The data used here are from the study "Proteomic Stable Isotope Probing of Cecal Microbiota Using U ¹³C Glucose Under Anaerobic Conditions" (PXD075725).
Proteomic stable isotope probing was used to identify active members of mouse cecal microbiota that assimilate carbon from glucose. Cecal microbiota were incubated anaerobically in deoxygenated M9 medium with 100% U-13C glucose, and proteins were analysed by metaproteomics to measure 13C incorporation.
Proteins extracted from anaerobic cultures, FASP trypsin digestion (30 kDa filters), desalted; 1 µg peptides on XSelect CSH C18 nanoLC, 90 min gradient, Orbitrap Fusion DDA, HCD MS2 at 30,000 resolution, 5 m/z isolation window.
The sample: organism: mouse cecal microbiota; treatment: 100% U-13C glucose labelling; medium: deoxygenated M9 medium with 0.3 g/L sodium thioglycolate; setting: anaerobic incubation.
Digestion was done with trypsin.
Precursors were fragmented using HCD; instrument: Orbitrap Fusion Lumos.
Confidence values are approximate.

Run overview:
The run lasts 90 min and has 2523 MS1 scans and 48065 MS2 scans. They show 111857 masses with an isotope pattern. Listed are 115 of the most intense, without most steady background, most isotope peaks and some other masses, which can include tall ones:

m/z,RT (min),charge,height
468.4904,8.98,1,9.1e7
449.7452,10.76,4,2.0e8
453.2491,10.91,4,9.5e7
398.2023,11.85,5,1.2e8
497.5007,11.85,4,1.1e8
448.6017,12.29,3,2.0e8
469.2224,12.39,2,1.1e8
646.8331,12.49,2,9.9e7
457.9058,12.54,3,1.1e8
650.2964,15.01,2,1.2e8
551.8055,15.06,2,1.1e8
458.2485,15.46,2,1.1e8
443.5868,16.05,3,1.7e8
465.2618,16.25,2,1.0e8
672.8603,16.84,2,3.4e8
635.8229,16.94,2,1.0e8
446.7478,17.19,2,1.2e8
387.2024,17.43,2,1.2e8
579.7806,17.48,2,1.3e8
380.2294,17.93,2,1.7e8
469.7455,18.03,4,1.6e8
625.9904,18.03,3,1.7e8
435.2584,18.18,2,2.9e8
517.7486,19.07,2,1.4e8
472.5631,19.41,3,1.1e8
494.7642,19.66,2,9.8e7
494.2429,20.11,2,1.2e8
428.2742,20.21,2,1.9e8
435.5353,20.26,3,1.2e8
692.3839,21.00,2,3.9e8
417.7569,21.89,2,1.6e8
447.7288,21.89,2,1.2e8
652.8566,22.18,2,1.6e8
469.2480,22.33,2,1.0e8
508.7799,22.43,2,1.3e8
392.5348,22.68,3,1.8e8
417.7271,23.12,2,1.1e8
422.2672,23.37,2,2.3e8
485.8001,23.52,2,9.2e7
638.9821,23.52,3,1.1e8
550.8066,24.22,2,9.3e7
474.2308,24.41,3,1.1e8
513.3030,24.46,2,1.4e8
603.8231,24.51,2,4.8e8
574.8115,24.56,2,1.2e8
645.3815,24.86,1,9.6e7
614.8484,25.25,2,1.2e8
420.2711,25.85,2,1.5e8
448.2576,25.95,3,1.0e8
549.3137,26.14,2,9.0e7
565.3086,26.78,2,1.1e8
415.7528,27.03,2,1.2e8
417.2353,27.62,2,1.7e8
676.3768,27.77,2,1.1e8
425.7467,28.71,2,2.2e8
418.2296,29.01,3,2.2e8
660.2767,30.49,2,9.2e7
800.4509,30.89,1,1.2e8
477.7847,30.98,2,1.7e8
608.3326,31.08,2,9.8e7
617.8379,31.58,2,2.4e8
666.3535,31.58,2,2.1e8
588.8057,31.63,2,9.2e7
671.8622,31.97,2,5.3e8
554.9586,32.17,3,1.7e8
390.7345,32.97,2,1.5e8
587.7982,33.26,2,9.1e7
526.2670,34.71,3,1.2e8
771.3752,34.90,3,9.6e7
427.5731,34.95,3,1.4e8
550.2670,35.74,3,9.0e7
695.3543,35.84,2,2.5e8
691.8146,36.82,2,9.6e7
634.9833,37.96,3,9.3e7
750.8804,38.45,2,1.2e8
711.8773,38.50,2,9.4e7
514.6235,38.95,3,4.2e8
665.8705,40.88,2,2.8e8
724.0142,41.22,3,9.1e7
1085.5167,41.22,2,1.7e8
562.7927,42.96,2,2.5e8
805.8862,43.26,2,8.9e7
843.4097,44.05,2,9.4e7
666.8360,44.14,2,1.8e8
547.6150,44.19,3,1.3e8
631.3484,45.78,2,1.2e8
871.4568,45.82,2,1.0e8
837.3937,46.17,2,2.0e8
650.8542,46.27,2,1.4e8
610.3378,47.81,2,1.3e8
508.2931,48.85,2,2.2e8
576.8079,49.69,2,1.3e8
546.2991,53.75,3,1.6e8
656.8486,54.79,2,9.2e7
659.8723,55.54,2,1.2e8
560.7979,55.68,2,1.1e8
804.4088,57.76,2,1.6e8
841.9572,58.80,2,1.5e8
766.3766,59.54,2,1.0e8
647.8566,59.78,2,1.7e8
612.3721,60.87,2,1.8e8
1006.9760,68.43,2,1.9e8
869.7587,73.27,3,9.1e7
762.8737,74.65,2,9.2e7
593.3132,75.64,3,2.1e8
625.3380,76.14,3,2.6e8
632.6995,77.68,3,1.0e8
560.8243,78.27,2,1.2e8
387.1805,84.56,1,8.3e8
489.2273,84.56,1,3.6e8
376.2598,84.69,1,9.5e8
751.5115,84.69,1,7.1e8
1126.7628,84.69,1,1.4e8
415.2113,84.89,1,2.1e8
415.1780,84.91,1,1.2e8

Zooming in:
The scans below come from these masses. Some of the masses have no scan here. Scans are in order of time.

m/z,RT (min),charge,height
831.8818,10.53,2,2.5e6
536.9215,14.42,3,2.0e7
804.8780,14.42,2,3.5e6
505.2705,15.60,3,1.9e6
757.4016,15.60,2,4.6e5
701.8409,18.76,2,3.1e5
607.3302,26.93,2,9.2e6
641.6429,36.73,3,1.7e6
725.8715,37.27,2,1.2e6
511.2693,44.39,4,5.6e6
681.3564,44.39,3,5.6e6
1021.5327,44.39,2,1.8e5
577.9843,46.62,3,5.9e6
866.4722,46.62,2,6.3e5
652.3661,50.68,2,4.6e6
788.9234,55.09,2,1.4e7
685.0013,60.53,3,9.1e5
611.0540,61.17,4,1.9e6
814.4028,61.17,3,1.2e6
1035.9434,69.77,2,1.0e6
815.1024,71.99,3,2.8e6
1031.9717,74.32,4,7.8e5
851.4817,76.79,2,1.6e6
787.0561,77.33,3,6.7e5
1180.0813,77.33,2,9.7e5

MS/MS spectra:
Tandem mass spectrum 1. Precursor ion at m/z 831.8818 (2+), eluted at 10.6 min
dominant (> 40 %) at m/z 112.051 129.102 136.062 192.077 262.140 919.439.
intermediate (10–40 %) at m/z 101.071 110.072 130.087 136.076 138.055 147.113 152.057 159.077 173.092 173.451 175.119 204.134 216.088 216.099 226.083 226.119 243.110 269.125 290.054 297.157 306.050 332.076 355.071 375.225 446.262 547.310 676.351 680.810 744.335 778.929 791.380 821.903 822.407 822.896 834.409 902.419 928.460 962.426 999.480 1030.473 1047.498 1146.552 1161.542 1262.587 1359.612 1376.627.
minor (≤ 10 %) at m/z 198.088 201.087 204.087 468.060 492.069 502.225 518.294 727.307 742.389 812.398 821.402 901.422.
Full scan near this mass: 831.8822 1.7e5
Assignments: 147.113 = y1 +K, 262.140 = y2 +D, 375.225 = y3 +I, 446.262 = y4 +A, 547.310 = y5 +T, 676.351 = y6 +E, 791.380 = y7 +D, 919.439 = y8 +Q, 1047.498 = y9 +Q, 1161.542 = y10 +N, 1262.587 = y11 +T, 1376.627 = y12 +N, 159.077 = b2 +AS, 502.225 = b5 +QNT, 744.335 = b7 +NQ, 129.102 = y1-H2O, 130.087 = y1-NH3, 901.422 = y8-H2O, 902.419 = y8-NH3, 1030.473 = y9-NH3, 1359.612 = y12-NH3, 269.125 = b3-H2O, 727.307 = b7-NH3, 101.071 = Imm-Q
Leading candidate: ASQNTNQQDETAIDK 99%

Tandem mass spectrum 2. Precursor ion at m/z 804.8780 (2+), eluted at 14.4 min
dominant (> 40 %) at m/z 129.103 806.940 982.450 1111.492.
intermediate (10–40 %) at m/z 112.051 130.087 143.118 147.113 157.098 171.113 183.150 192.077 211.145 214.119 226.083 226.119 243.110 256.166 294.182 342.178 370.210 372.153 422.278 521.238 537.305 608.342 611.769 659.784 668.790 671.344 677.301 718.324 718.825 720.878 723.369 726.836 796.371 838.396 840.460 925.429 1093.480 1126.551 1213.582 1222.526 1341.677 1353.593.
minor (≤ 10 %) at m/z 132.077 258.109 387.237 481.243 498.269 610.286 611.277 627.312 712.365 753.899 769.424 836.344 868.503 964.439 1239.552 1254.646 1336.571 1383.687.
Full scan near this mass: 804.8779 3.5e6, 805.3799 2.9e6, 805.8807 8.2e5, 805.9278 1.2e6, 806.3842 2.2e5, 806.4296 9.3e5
Assignments: 147.113 = y1 +K, 294.182 = y2 +F, 422.278 = y3 +K, 537.305 = y4 +D, 608.342 = y5 +A, 723.369 = y6 +D, 838.396 = y7 +D, 925.429 = y8 +S, 982.450 = y9 +G, 1111.492 = y10 +E, 1239.552 = y11 +Q, 1353.593 = y12 +N, 677.301 = y12(2+), 726.836 = y13(2+) +V, 157.098 = b2 +GV, 256.166 = b3 +V, 370.210 = b4 +N, 498.269 = b5 +Q, 627.312 = b6 +E, 130.087 = y1-NH3, 964.439 = y9-H2O, 1093.480 = y10-H2O, 1222.526 = y11-NH3, 611.277 = y11-H2O(2+), 611.769 = y11-NH3(2+), 1336.571 = y12-NH3, 668.790 = y12-NH3(2+), 718.324 = y13-NH3(2+), 481.243 = b5-NH3, 610.286 = b6-NH3, 129.103 = a2, 796.371 = parent-NH3(2+), 214.119 = VN internal, 243.110 = NQ internal, 258.109 = QE internal, 342.178 = VNQ internal, 372.153 = NQE internal, 718.825 = y13-NH3(2+) 13C
Leading candidate: GVVNQEGSDDADKFK 99%

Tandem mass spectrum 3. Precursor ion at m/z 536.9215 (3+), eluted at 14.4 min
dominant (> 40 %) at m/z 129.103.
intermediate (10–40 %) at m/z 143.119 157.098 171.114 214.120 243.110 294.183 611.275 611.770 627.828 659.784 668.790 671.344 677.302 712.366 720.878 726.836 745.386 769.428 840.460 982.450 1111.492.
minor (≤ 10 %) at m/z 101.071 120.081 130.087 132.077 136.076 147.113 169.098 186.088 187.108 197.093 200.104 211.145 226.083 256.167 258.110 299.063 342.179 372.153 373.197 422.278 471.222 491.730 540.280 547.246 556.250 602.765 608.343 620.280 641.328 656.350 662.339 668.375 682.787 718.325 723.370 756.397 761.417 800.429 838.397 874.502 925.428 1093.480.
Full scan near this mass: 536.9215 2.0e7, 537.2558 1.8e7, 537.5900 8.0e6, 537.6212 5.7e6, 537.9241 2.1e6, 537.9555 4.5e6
The same neutral mass as scan 2, in a different charge state and at about the same time. Shared peaks include scan 2's y5, y6, y7, y8, y9, y10, y12(2+) and y13(2+).
Assignments: 147.113 = y1 +K, 294.183 = y2 +F, 422.278 = y3 +K, 608.343 = y5 +AD, 723.370 = y6 +D, 838.397 = y7 +D, 925.428 = y8 +S, 982.450 = y9 +G, 491.730 = y9(2+), 1111.492 = y10 +E, 556.250 = y10(2+), 620.280 = y11(2+) +Q, 677.302 = y12(2+) +N, 726.836 = y13(2+) +V, 157.098 = b2 +GV, 256.167 = b3 +V, 130.087 = y1-NH3, 1093.480 = y10-H2O, 547.246 = y10-H2O(2+), 611.275 = y11-H2O(2+), 611.770 = y11-NH3(2+), 668.790 = y12-NH3(2+), 718.325 = y13-NH3(2+), 129.103 = a2, 214.120 = VN internal, 243.110 = NQ internal, 258.110 = QE internal, 342.179 = VNQ internal, 372.153 = NQE internal, 471.222 = VNQE internal, 101.071 = Imm-Q, 120.081 = Imm-F
Leading candidate: GVVNQEGSDDADKFK 99%

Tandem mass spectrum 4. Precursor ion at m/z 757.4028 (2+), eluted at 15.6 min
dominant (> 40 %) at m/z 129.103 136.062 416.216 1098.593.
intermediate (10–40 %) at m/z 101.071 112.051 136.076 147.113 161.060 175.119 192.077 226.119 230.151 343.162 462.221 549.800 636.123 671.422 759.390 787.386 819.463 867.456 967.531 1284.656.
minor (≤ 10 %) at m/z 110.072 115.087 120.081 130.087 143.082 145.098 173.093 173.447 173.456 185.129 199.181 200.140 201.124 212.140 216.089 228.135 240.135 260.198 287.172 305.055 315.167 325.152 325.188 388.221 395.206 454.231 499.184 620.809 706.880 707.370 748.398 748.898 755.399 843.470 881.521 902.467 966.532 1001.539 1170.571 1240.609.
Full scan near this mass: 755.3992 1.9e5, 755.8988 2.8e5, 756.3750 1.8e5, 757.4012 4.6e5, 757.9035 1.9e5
Assignments: 175.119 = y1 +R, 671.422 = y6, 843.470 = y8 +GD, 1001.539 = y10 +GT, 1098.593 = y11 +P, 549.800 = y11(2+), 1284.656 = y13 +GE, 706.880 = y14(2+) +K, 230.151 = b2 +TK, 287.172 = b3 +G, 416.216 = b4 +E, 1240.609 = b13, 620.809 = b13(2+), 212.140 = b2-H2O, 388.221 = a4, 748.398 = parent-H2O(2+), 748.898 = parent-NH3(2+), 315.167 = KGE internal, 101.071 = Imm-Q
Leading candidate: TKGEPGTGDVVQAVR 99%

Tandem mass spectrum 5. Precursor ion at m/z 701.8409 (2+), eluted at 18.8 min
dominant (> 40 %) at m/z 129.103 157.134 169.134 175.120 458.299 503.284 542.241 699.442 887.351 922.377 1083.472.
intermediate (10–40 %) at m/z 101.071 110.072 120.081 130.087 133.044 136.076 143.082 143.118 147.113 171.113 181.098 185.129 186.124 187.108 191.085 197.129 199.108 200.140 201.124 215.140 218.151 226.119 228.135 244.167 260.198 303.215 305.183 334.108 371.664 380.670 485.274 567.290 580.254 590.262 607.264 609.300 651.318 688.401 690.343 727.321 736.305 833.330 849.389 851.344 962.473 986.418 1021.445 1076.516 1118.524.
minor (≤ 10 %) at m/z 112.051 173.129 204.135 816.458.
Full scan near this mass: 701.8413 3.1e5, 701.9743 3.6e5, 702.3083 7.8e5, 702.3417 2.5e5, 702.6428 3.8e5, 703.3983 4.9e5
Assignments: 175.120 = y1 +R, 607.264 = y5, 736.305 = y6 +E, 849.389 = y7 +I, 962.473 = y8 +L, 1076.516 = y9 +N, 651.318 = y11(2+) +PQ, 199.108 = b2 +TP, 181.098 = b2-H2O, 171.113 = a2, 101.071 = Imm-Q, 133.044 = Imm-C(cam)
Leading candidate: TPQNLIEGC(+57.02)QSR 90%

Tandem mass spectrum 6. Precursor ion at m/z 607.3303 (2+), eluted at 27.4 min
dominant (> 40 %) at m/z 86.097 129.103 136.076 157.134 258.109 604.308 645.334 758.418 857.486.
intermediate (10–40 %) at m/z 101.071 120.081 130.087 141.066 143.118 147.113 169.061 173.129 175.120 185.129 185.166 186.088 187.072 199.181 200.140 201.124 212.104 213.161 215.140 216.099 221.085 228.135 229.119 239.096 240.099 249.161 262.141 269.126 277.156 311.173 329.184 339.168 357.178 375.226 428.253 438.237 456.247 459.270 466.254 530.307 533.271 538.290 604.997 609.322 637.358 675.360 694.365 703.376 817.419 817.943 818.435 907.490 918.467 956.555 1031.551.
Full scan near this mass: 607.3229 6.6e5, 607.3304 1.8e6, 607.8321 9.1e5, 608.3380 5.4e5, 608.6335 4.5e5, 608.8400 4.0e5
Assignments: 175.120 = y1 +R, 645.334 = y5, 758.418 = y6 +L, 857.486 = y7 +V, 357.178 = b3 +DQI, 456.247 = b4 +V, 339.168 = b3-H2O, 438.237 = b4-H2O, 907.490 = b8-H2O, 216.099 = a2, 329.184 = a3, 428.253 = a4, 86.097 = Imm-L/I, 101.071 = Imm-Q
Leading candidate: DQIVLENLNR 55%; alternatively DIQVLENLNR 5%

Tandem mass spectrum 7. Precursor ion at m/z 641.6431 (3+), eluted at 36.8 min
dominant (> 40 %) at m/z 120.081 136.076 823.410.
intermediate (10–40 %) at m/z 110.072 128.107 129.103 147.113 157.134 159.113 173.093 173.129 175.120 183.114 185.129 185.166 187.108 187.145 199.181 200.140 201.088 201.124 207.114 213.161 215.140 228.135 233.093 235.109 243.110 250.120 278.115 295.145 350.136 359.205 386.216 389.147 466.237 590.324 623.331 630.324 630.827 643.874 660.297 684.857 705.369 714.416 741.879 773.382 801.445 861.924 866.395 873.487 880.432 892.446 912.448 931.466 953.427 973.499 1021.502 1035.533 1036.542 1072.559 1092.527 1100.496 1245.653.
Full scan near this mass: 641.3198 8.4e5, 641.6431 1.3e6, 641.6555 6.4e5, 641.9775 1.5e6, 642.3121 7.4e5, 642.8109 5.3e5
Assignments: 175.120 = y1 +R, 684.857 = y11(2+), 741.879 = y12(2+) +N, 823.410 = y13(2+) +Y, 880.432 = y14(2+) +N, 278.115 = b2 +YN, 866.395 = b14-NH3(2+), 250.120 = a2, 120.081 = Imm-F, 136.076 = Imm-Y
Leading candidate: YNYNQQYFAEASLRR 90%

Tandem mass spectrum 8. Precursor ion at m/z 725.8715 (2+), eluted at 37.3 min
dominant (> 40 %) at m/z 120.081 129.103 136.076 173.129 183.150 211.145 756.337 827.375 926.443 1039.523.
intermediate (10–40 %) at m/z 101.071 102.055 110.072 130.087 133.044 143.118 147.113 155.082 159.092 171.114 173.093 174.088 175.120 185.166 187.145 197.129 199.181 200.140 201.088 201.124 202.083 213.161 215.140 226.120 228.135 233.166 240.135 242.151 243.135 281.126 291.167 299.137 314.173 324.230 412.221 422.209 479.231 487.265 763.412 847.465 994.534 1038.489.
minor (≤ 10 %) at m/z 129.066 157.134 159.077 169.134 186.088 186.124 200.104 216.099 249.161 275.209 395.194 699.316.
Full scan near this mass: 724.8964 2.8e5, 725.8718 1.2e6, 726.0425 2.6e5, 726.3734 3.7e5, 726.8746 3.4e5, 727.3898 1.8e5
Assignments: 147.113 = y1 +K, 291.167 = y3 +GS, 422.209 = y4 +M, 479.231 = y5 +G, 699.316 = y7 +GY, 756.337 = y8 +G, 827.375 = y9 +A, 926.443 = y10 +V, 1039.523 = y11 +I, 202.083 = b2 +NS, 299.137 = b3 +P, 412.221 = b4 +I, 129.103 = y1-H2O, 130.087 = y1-NH3, 281.126 = b3-H2O, 395.194 = b4-NH3, 174.088 = a2, 186.088 = AGG internal, 228.135 = VAG internal, 324.230 = PII internal, 136.076 = Imm-Y
Leading candidate: NSPIIVAGGYGMGSK 99%

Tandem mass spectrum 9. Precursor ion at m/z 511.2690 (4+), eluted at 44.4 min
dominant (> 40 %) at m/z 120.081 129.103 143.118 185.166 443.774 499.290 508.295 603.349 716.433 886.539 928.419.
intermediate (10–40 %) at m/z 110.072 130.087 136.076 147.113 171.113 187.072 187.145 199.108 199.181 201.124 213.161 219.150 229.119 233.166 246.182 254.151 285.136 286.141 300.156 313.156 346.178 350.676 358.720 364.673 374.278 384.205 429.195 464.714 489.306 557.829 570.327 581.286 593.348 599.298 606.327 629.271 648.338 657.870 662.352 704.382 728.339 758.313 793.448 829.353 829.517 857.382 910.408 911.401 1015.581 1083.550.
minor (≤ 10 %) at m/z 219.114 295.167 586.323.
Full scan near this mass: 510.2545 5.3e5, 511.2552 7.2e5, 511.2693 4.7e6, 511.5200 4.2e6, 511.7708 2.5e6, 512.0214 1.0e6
Assignments: 147.113 = y1 +K, 246.182 = y2 +V, 374.278 = y3 +K, 489.306 = y4 +D, 603.349 = y5 +N, 716.433 = y6 +L, 358.720 = y6(2+), 829.517 = y7 +I, 886.539 = y8 +G, 443.774 = y8(2+), 1015.581 = y9 +E, 508.295 = y9(2+), 557.829 = y10(2+) +V, 593.348 = y11(2+) +A, 657.870 = y12(2+) +E, 648.338 = y17(3+), 384.205 = b3 +VFH, 599.298 = b5 +SQ, 728.339 = b6 +E, 364.673 = b6(2+), 857.382 = b7 +E, 429.195 = b7(2+), 928.419 = b8 +A, 464.714 = b8(2+), 129.103 = y1-H2O, 130.087 = y1-NH3, 586.323 = y5-NH3, 499.290 = y9-H2O(2+), 581.286 = b5-H2O, 910.408 = b8-H2O, 911.401 = b8-NH3, 219.150 = a2, 143.118 = AV-CO internal, 171.113 = AV internal, 187.072 = EG internal, 201.124 = VE-CO internal, 229.119 = VE internal, 285.136 = FH internal, 286.141 = VEG internal, 300.156 = EAV internal, 110.072 = Imm-H, 120.081 = Imm-F
Leading candidate: VFHSQEEAVEGILNDKVK 99%

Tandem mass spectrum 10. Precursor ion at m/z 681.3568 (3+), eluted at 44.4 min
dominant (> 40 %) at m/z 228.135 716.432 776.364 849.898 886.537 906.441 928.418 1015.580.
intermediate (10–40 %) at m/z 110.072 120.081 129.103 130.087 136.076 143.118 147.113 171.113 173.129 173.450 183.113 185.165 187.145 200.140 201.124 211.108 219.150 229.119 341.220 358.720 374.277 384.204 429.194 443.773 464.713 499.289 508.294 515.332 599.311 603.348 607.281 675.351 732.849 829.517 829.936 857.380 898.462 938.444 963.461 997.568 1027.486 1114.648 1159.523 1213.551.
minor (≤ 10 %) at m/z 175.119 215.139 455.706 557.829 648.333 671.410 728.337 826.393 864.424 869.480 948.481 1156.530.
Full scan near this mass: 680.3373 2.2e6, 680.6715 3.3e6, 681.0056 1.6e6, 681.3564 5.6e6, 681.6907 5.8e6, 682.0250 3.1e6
The same neutral mass as scan 9, in a different charge state and at about the same time. Recurring here: scan 9's y6(2+), y7, y8, y8(2+), y9, y9(2+), y10(2+) and y17(3+).
Assignments: 147.113 = y1 +K, 374.277 = y3 +KV, 603.348 = y5 +ND, 716.432 = y6 +L, 358.720 = y6(2+), 829.517 = y7 +I, 886.537 = y8 +G, 443.773 = y8(2+), 1015.580 = y9 +E, 508.294 = y9(2+), 1114.648 = y10 +V, 557.829 = y10(2+), 829.936 = y15(2+), 898.462 = y16(2+) +H, 599.311 = y16(3+), 648.333 = y17(3+) +F, 384.204 = b3 +VFH, 728.337 = b6 +SQE, 857.380 = b7 +E, 429.194 = b7(2+), 928.418 = b8 +A, 464.713 = b8(2+), 1027.486 = b9 +V, 1156.530 = b10 +E, 1213.551 = b11 +G, 607.281 = b11(2+), 948.481 = b17(2+), 129.103 = y1-H2O, 130.087 = y1-NH3, 997.568 = y9-H2O, 499.289 = y9-H2O(2+), 455.706 = b8-H2O(2+), 826.393 = b15-NH3(2+), 219.150 = a2, 675.351 = parent-H2O(3+), 143.118 = AV-CO internal, 171.113 = AV internal, 200.140 = LN-CO internal, 201.124 = VE-CO internal, 211.108 = VE-H2O internal, 228.135 = LN internal, 229.119 = VE internal, 341.220 = ILN internal, 110.072 = Imm-H, 120.081 = Imm-F
Leading candidate: VFHSQEEAVEGILNDKVK 99%

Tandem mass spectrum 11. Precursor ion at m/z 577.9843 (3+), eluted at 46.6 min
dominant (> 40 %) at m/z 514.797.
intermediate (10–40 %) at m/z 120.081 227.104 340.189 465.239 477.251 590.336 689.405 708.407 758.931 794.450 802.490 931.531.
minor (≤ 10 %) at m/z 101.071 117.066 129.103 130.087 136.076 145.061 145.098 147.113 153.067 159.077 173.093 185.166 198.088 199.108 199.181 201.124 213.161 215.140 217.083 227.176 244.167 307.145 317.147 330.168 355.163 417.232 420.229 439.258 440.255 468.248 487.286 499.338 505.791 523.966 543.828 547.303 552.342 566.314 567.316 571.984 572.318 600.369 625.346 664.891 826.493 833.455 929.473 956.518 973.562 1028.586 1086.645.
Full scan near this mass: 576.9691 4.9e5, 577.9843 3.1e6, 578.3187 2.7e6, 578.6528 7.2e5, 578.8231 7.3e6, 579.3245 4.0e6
Assignments: 147.113 = y1 +K, 244.167 = y2 +P, 499.338 = y4 +RV, 826.493 = y7 +NNV, 973.562 = y8 +F, 487.286 = y8(2+), 1086.645 = y9 +I, 543.828 = y9(2+), 600.369 = y10(2+) +L, 664.891 = y11(2+) +E, 708.407 = y12(2+) +S, 758.931 = y13(2+) +T, 794.450 = y14(2+) +A, 145.061 = b2 +GS, 317.147 = b4 +AT, 129.103 = y1-H2O, 130.087 = y1-NH3, 198.088 = b3-H2O, 117.066 = a2, 571.984 = parent-H2O(3+), 330.168 = SEL internal, 120.081 = Imm-F, 572.318 = parent-H2O(3+) 13C
Leading candidate: GSATSELIFNNVRVPK 99%
Looks chimeric with: GAPEIVLGLC(+57.02)K [z=2] - 307.145 = y2, 355.163 = b4, 420.229 = y3, 468.248 = b5, 477.251 = y4, 567.316 = b6, 590.336 = y5, 689.405 = y6, 802.490 = y7, 931.531 = y8, 1028.586 = y9

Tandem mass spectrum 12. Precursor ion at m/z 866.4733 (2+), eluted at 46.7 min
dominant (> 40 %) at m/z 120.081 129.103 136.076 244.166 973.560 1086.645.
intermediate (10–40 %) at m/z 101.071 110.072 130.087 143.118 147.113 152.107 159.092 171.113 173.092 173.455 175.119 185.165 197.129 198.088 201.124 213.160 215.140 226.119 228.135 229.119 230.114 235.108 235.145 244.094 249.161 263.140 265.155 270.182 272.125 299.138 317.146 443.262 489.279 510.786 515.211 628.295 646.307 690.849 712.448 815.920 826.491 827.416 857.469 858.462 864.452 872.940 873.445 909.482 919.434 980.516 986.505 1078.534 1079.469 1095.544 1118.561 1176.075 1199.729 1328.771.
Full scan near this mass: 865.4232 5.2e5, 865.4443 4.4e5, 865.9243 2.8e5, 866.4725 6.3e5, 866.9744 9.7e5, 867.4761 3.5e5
Same neutral mass as scan 11, at another charge and at about the same time. The peaks in common include that scan's b4, y1, y2, y7, y8 and y9.
Assignments: 147.113 = y1 +K, 244.166 = y2 +P, 712.448 = y6, 826.491 = y7 +N, 973.560 = y8 +F, 1086.645 = y9 +I, 1199.729 = y10 +L, 1328.771 = y11 +E, 317.146 = b4, 646.307 = b7 +SEL, 129.103 = y1-H2O, 130.087 = y1-NH3, 198.088 = b3-H2O, 299.138 = b4-H2O, 515.211 = b6-H2O, 628.295 = b7-H2O, 857.469 = parent-H2O(2+), 120.081 = Imm-F
Leading candidate: GSATSELIFNNVRVPK 99%

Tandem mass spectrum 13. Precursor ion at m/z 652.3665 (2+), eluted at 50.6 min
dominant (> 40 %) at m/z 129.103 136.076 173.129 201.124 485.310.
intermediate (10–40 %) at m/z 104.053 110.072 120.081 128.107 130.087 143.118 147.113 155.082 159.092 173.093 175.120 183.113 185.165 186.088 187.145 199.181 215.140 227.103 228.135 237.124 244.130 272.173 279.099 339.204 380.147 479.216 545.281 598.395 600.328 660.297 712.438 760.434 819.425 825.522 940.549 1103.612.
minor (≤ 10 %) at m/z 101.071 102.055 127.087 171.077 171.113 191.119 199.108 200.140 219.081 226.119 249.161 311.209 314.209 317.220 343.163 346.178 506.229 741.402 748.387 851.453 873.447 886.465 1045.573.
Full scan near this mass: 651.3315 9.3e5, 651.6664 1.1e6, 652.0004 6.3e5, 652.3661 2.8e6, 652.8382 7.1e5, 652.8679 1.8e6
Assignments: 147.113 = y1 +K, 317.220 = y3 +GI, 485.310 = y5 +PA, 598.395 = y6 +I, 712.438 = y7 +N, 825.522 = y8 +I, 940.549 = y9 +D, 1103.612 = y10 +Y, 201.124 = b2 +VT, 479.216 = b4 +YD, 819.425 = b7 +INI, 129.103 = y1-H2O, 130.087 = y1-NH3, 183.113 = b2-H2O, 346.178 = b3-H2O, 173.129 = a2, 143.118 = GI-CO internal, 171.113 = GI internal, 200.140 = IN-CO internal, 226.119 = PAG internal, 228.135 = IN internal, 279.099 = YD internal, 339.204 = IPAG internal, 343.163 = DIN internal, 380.147 = TYD internal, 506.229 = YDIN internal, 136.076 = Imm-Y
Leading candidate: VTYDINIPAGIK 99%

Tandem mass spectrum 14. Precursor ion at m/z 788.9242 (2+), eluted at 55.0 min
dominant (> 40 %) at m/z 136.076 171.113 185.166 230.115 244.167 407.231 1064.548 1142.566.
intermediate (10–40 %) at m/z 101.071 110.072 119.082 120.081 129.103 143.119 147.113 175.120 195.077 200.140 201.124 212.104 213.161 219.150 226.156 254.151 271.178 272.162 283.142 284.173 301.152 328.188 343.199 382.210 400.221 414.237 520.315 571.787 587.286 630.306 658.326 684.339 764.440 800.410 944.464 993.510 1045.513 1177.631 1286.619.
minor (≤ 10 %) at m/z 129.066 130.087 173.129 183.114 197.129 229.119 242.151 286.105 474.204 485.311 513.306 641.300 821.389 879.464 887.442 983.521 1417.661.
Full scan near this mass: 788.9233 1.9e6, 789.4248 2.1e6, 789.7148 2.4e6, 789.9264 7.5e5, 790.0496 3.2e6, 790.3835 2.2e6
Assignments: 147.113 = y1 +K, 244.167 = y2 +P, 407.231 = y3 +Y, 520.315 = y4 +L, 764.440 = y6 +ML, 879.464 = y7 +D, 993.510 = y8 +N, 1064.548 = y9 +A, 1177.631 = y10 +I, 171.113 = b2 +VA, 272.162 = b3 +T, 400.221 = b4 +Q, 513.306 = b5 +I, 129.103 = y1-H2O, 130.087 = y1-NH3, 226.156 = y2-H2O, 254.151 = b3-H2O, 382.210 = b4-H2O, 143.119 = a2, 485.311 = a5, 212.104 = TQ-H2O internal, 230.115 = TQ internal, 242.151 = QI internal, 283.142 = ATQ-H2O internal, 301.152 = ATQ internal, 343.199 = TQI internal, 414.237 = ATQI internal, 474.204 = NDML internal, 101.071 = Imm-Q, 136.076 = Imm-Y
Leading candidate: VATQIANDMLLYPK 99%

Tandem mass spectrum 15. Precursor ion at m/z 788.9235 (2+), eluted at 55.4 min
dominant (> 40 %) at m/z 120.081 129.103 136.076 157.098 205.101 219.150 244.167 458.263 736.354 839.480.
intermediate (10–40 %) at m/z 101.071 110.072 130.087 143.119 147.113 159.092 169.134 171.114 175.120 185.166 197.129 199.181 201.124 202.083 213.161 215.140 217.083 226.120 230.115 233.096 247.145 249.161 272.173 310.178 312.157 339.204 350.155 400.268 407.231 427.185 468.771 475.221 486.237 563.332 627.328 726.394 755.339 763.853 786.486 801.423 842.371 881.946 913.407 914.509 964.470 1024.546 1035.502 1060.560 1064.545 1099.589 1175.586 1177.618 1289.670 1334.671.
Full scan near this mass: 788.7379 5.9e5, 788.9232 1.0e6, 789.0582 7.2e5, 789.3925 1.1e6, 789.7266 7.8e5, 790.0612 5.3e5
The same precursor as scan 14 and at about the same time. Shared peaks include scan 14's b2, y1, y2, y3 and y9.
Assignments: 147.113 = y1 +K, 244.167 = y2 +P, 407.231 = y3 +Y, 1064.545 = y9, 171.114 = b2 +VA, 129.103 = y1-H2O, 130.087 = y1-NH3, 143.119 = a2, 101.071 = Imm-Q, 136.076 = Imm-Y
Leading candidate: VATQIANDMLLYPK 90%
Looks chimeric with: LYGGVHVLPPYQQASGSDWYK [z=3] - 310.178 = y2, 627.328 = b6, 726.394 = b7, 755.339 = y6, 839.480 = b8, 842.371 = y7, 913.407 = y8

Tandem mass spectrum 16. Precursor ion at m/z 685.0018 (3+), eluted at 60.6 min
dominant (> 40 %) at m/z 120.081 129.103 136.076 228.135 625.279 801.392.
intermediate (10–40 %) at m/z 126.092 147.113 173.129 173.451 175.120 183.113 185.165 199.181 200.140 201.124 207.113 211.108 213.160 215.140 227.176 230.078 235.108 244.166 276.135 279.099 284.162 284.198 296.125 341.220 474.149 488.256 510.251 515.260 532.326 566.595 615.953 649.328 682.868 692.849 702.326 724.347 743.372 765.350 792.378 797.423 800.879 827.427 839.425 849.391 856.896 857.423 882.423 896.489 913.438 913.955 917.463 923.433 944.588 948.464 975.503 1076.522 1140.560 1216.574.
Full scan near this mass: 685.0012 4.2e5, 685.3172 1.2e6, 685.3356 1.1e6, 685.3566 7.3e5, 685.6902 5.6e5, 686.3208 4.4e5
Assignments: 175.120 = y1 +R, 510.251 = y4 +FGM, 625.279 = y5 +D, 724.347 = y6 +V, 792.378 = y14(2+), 856.896 = y15(2+) +E, 913.438 = y16(2+) +L, 228.135 = b2 +LN, 341.220 = b3 +L, 211.108 = b2-NH3, 200.140 = a2, 120.081 = Imm-F
Leading candidate: LNLETAKEESDVVDFGMR 90%

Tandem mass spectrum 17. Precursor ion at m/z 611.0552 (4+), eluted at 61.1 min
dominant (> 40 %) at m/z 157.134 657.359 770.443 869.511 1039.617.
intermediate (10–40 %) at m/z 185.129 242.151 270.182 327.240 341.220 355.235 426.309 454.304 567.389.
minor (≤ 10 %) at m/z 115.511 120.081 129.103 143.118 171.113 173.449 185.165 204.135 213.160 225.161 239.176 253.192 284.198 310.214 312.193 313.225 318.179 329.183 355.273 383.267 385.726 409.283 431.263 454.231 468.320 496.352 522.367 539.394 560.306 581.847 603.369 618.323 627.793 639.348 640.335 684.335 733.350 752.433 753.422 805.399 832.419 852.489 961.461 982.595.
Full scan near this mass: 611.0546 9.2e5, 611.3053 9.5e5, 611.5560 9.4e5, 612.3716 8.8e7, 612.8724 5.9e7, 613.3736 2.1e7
Assignments: 618.323 = y5, 733.350 = y6 +D, 832.419 = y7 +V, 961.461 = y8 +E, 627.793 = b10(2+), 684.335 = b11(2+) +I, 805.399 = b13(2+) +LE
Leading candidate: YRLDHEDPIDILEVDNTEVR 90%

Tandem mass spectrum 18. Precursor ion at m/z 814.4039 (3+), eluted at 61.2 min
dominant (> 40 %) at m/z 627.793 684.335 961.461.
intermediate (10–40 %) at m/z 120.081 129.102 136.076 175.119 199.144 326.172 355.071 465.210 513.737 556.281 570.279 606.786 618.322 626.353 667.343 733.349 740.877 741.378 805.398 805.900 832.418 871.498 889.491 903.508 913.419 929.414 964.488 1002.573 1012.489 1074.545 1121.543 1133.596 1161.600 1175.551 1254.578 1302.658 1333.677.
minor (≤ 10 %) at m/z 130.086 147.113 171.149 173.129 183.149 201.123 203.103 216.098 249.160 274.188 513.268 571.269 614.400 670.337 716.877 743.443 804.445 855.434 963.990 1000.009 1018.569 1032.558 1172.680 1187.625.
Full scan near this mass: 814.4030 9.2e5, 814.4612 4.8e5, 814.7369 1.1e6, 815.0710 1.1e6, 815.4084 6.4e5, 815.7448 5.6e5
Same neutral mass as scan 17, in a different charge state and at about the same time. Recurring here: that scan's b10(2+), b11(2+), b13(2+), y5, y6, y7 and y8.
Assignments: 175.119 = y1 +R, 274.188 = y2 +V, 618.322 = y5 +NTE, 733.349 = y6 +D, 832.418 = y7 +V, 961.461 = y8 +E, 1074.545 = y9 +L, 1187.625 = y10 +I, 1302.658 = y11 +D, 929.414 = b7, 465.210 = b7(2+), 513.737 = b8(2+) +P, 570.279 = b9(2+) +I, 1254.578 = b10 +D, 627.793 = b10(2+), 684.335 = b11(2+) +I, 740.877 = b12(2+) +L, 805.398 = b13(2+) +E, 805.900 = y14-NH3(2+), 1121.543 = b9-H2O, 216.098 = NT internal, 326.172 = DPI internal, 136.076 = Imm-Y, 741.378 = b12(2+) 13C
Leading candidate: YRLDHEDPIDILEVDNTEVR 99%

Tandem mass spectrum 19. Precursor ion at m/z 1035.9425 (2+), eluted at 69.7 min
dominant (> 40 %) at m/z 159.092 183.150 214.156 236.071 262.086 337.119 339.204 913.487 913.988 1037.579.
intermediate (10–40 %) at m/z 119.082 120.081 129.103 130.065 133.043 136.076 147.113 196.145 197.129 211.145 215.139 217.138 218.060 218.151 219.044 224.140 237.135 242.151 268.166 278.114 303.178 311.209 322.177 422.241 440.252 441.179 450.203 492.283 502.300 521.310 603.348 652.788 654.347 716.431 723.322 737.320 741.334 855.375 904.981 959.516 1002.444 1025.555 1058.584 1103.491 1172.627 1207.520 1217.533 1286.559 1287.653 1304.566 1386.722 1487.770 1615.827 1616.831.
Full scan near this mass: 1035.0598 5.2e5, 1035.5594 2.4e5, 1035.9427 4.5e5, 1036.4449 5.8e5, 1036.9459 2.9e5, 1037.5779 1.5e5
Assignments: 236.071 = y2 +C(+57.02)G, 337.119 = y3 +T, 450.203 = y4 +L, 237.135 = b2 +VH, 741.334 = b7, 855.375 = b8 +N, 1002.444 = b9 +F, 1103.491 = b10 +T, 1217.533 = b11 +N, 1304.566 = b12 +S, 652.788 = b12(2+), 218.060 = y2-H2O, 723.322 = b7-H2O, 1286.559 = b12-H2O, 737.320 = b13-NH3(2+), 120.081 = Imm-F, 133.043 = Imm-C(cam), 159.092 = Imm-W
Leading candidate: VHGFNDANFTNSWMLTC(+57.02)G 99%

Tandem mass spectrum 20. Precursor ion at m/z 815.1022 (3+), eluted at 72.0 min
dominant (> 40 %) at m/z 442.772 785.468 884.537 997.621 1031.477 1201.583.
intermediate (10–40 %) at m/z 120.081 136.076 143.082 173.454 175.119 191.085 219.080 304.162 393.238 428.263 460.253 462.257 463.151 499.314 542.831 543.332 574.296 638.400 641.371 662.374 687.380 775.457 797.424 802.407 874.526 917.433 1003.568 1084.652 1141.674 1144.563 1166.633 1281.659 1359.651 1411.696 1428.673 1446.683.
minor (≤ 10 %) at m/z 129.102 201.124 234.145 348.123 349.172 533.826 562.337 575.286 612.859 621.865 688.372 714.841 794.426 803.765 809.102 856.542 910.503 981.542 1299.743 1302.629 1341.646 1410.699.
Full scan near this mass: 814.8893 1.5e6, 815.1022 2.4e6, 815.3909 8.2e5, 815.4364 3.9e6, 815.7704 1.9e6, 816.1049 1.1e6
Assignments: 175.119 = y1 +R, 304.162 = y2 +E, 460.253 = y4 +GV, 574.296 = y5 +N, 687.380 = y6 +L, 802.407 = y7 +D, 917.433 = y8 +D, 1031.477 = y9 +N, 1144.563 = y10 +L, 1201.583 = y11 +G, 1302.629 = y12 +T, 1359.651 = y13 +G, 1446.683 = y14 +S, 428.263 = b4, 638.400 = b6 +PL, 785.468 = b7 +F, 393.238 = b7(2+), 884.537 = b8 +V, 442.772 = b8(2+), 997.621 = b9 +L, 499.314 = b9(2+), 1084.652 = b10 +S, 542.831 = b10(2+), 1141.674 = b11 +G, 621.865 = b12(2+) +T, 1299.743 = b13 +G, 1341.646 = y13-H2O, 1428.673 = y14-H2O, 714.841 = y14-H2O(2+), 120.081 = b2-NH3(2+), 533.826 = b10-H2O(2+), 562.337 = b11-H2O(2+), 612.859 = b12-H2O(2+), 641.371 = b13-H2O(2+), 856.542 = a8, 809.102 = parent-H2O(3+), 201.124 = VT internal, 543.332 = b10(2+) 13C
Leading candidate: RVTAPLFVLSGTGLNDDLNGVER 99%
Looks chimeric with: SMEDYEVISILDSK [z=2] - 219.080 = b2, 234.145 = y2, 348.123 = b3, 349.172 = y3, 462.257 = y4, 463.151 = b4, 662.374 = y6, 775.457 = y7, 874.526 = y8, 1003.568 = y9, 1166.633 = y10, 1281.659 = y11, 1410.699 = y12

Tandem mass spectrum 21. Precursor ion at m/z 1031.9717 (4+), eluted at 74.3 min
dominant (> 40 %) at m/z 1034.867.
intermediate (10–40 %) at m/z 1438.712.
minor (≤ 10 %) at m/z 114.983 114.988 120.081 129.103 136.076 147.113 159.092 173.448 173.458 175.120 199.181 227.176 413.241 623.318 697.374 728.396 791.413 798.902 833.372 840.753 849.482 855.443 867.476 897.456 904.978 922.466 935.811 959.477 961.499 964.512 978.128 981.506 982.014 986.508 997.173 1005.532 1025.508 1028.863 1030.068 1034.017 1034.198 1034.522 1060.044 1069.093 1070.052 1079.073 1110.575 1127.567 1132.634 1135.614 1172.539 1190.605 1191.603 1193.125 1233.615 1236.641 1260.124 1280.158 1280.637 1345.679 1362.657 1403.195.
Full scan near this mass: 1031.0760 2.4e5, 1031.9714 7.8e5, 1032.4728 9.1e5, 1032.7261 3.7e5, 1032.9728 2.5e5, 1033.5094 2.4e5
Assignments: 175.120 = y1 +R, 961.499 = y8, 798.902 = y15(2+), 855.443 = y16(2+) +I, 904.978 = y17(2+) +V, 986.508 = y18(2+) +Y, 1060.044 = y19(2+) +F, 1110.575 = y20(2+) +T, 1260.124 = y23(2+) +PSD, 1172.539 = b10, 120.081 = Imm-F, 136.076 = Imm-Y, 159.092 = Imm-W
Leading candidate: DATNEAIRDWC(+57.02)C(+57.02)NPSDTFYVIGSTVGPHPYPQMVAR 90%

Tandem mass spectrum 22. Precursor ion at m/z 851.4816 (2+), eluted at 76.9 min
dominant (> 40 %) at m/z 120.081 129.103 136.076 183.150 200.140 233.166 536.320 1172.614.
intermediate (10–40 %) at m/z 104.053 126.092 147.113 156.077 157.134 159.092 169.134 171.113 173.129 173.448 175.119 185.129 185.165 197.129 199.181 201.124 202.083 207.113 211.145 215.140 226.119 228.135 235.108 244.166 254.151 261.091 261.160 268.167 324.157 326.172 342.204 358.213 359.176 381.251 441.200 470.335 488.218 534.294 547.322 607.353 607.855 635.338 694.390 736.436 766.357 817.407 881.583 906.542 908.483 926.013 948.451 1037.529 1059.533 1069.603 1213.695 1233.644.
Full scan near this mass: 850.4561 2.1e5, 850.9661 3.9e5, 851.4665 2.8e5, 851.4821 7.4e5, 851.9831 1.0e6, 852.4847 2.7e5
Assignments: 147.113 = y1 +K, 244.166 = y2 +P, 1213.695 = y11, 607.353 = y11(2+), 261.160 = b2 +IF, 129.103 = y1-H2O, 233.166 = a2, 120.081 = Imm-F, 607.855 = y11(2+) 13C
Leading candidate: IFIDPQGLFTINVPK 40%

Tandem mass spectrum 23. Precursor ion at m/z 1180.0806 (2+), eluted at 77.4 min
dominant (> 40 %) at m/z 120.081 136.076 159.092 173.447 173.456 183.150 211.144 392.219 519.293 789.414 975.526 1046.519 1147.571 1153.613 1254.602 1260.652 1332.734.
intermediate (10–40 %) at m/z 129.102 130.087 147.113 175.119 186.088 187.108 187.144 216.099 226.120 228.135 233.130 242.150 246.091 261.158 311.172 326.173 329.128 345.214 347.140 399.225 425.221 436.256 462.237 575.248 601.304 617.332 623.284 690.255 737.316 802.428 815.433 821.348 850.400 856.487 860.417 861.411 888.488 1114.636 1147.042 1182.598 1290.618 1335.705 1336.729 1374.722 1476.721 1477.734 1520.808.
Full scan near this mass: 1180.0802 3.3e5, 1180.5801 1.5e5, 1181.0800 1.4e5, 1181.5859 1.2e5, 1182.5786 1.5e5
Assignments: 147.113 = y1 +K, 737.316 = y6, 850.400 = y7 +L, 1046.519 = y9 +PV, 1147.571 = y10 +T, 1260.652 = y11 +L, 1520.808 = y13 +FI, 246.091 = b2 +MN, 347.140 = b3 +T, 129.102 = y1-H2O, 130.087 = y1-NH3, 329.128 = b3-H2O, 821.348 = b7-H2O, 120.081 = Imm-F, 136.076 = Imm-Y
Leading candidate: MNTYETVFILTPVLSDEQMK 90%

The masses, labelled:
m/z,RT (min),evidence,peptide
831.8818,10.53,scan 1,ASQNTNQQDETAIDK
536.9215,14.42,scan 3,GVVNQEGSDDADKFK
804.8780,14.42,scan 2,GVVNQEGSDDADKFK
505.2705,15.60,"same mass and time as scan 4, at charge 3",TKGEPGTGDVVQAVR
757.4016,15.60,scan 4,TKGEPGTGDVVQAVR
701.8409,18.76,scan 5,TPQNLIEGC(+57.02)QSR
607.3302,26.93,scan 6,DQIVLENLNR (uncertain)
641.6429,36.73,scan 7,YNYNQQYFAEASLRR
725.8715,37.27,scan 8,NSPIIVAGGYGMGSK
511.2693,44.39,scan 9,VFHSQEEAVEGILNDKVK
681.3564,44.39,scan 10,VFHSQEEAVEGILNDKVK
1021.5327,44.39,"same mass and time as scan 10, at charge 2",VFHSQEEAVEGILNDKVK
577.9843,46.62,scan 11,GSATSELIFNNVRVPK
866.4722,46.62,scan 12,GSATSELIFNNVRVPK
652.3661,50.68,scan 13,VTYDINIPAGIK
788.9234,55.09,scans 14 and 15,VATQIANDMLLYPK
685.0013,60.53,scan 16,LNLETAKEESDVVDFGMR
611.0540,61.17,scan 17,YRLDHEDPIDILEVDNTEVR
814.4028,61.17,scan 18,YRLDHEDPIDILEVDNTEVR
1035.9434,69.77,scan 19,VHGFNDANFTNSWMLTC(+57.02)G
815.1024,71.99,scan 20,RVTAPLFVLSGTGLNDDLNGVER
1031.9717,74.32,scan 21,DATNEAIRDWC(+57.02)C(+57.02)NPSDTFYVIGSTVGPHPYPQMVAR
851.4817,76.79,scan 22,IFIDPQGLFTINVPK (only a guess)
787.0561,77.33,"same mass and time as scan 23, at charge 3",MNTYETVFILTPVLSDEQMK
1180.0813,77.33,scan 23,MNTYETVFILTPVLSDEQMK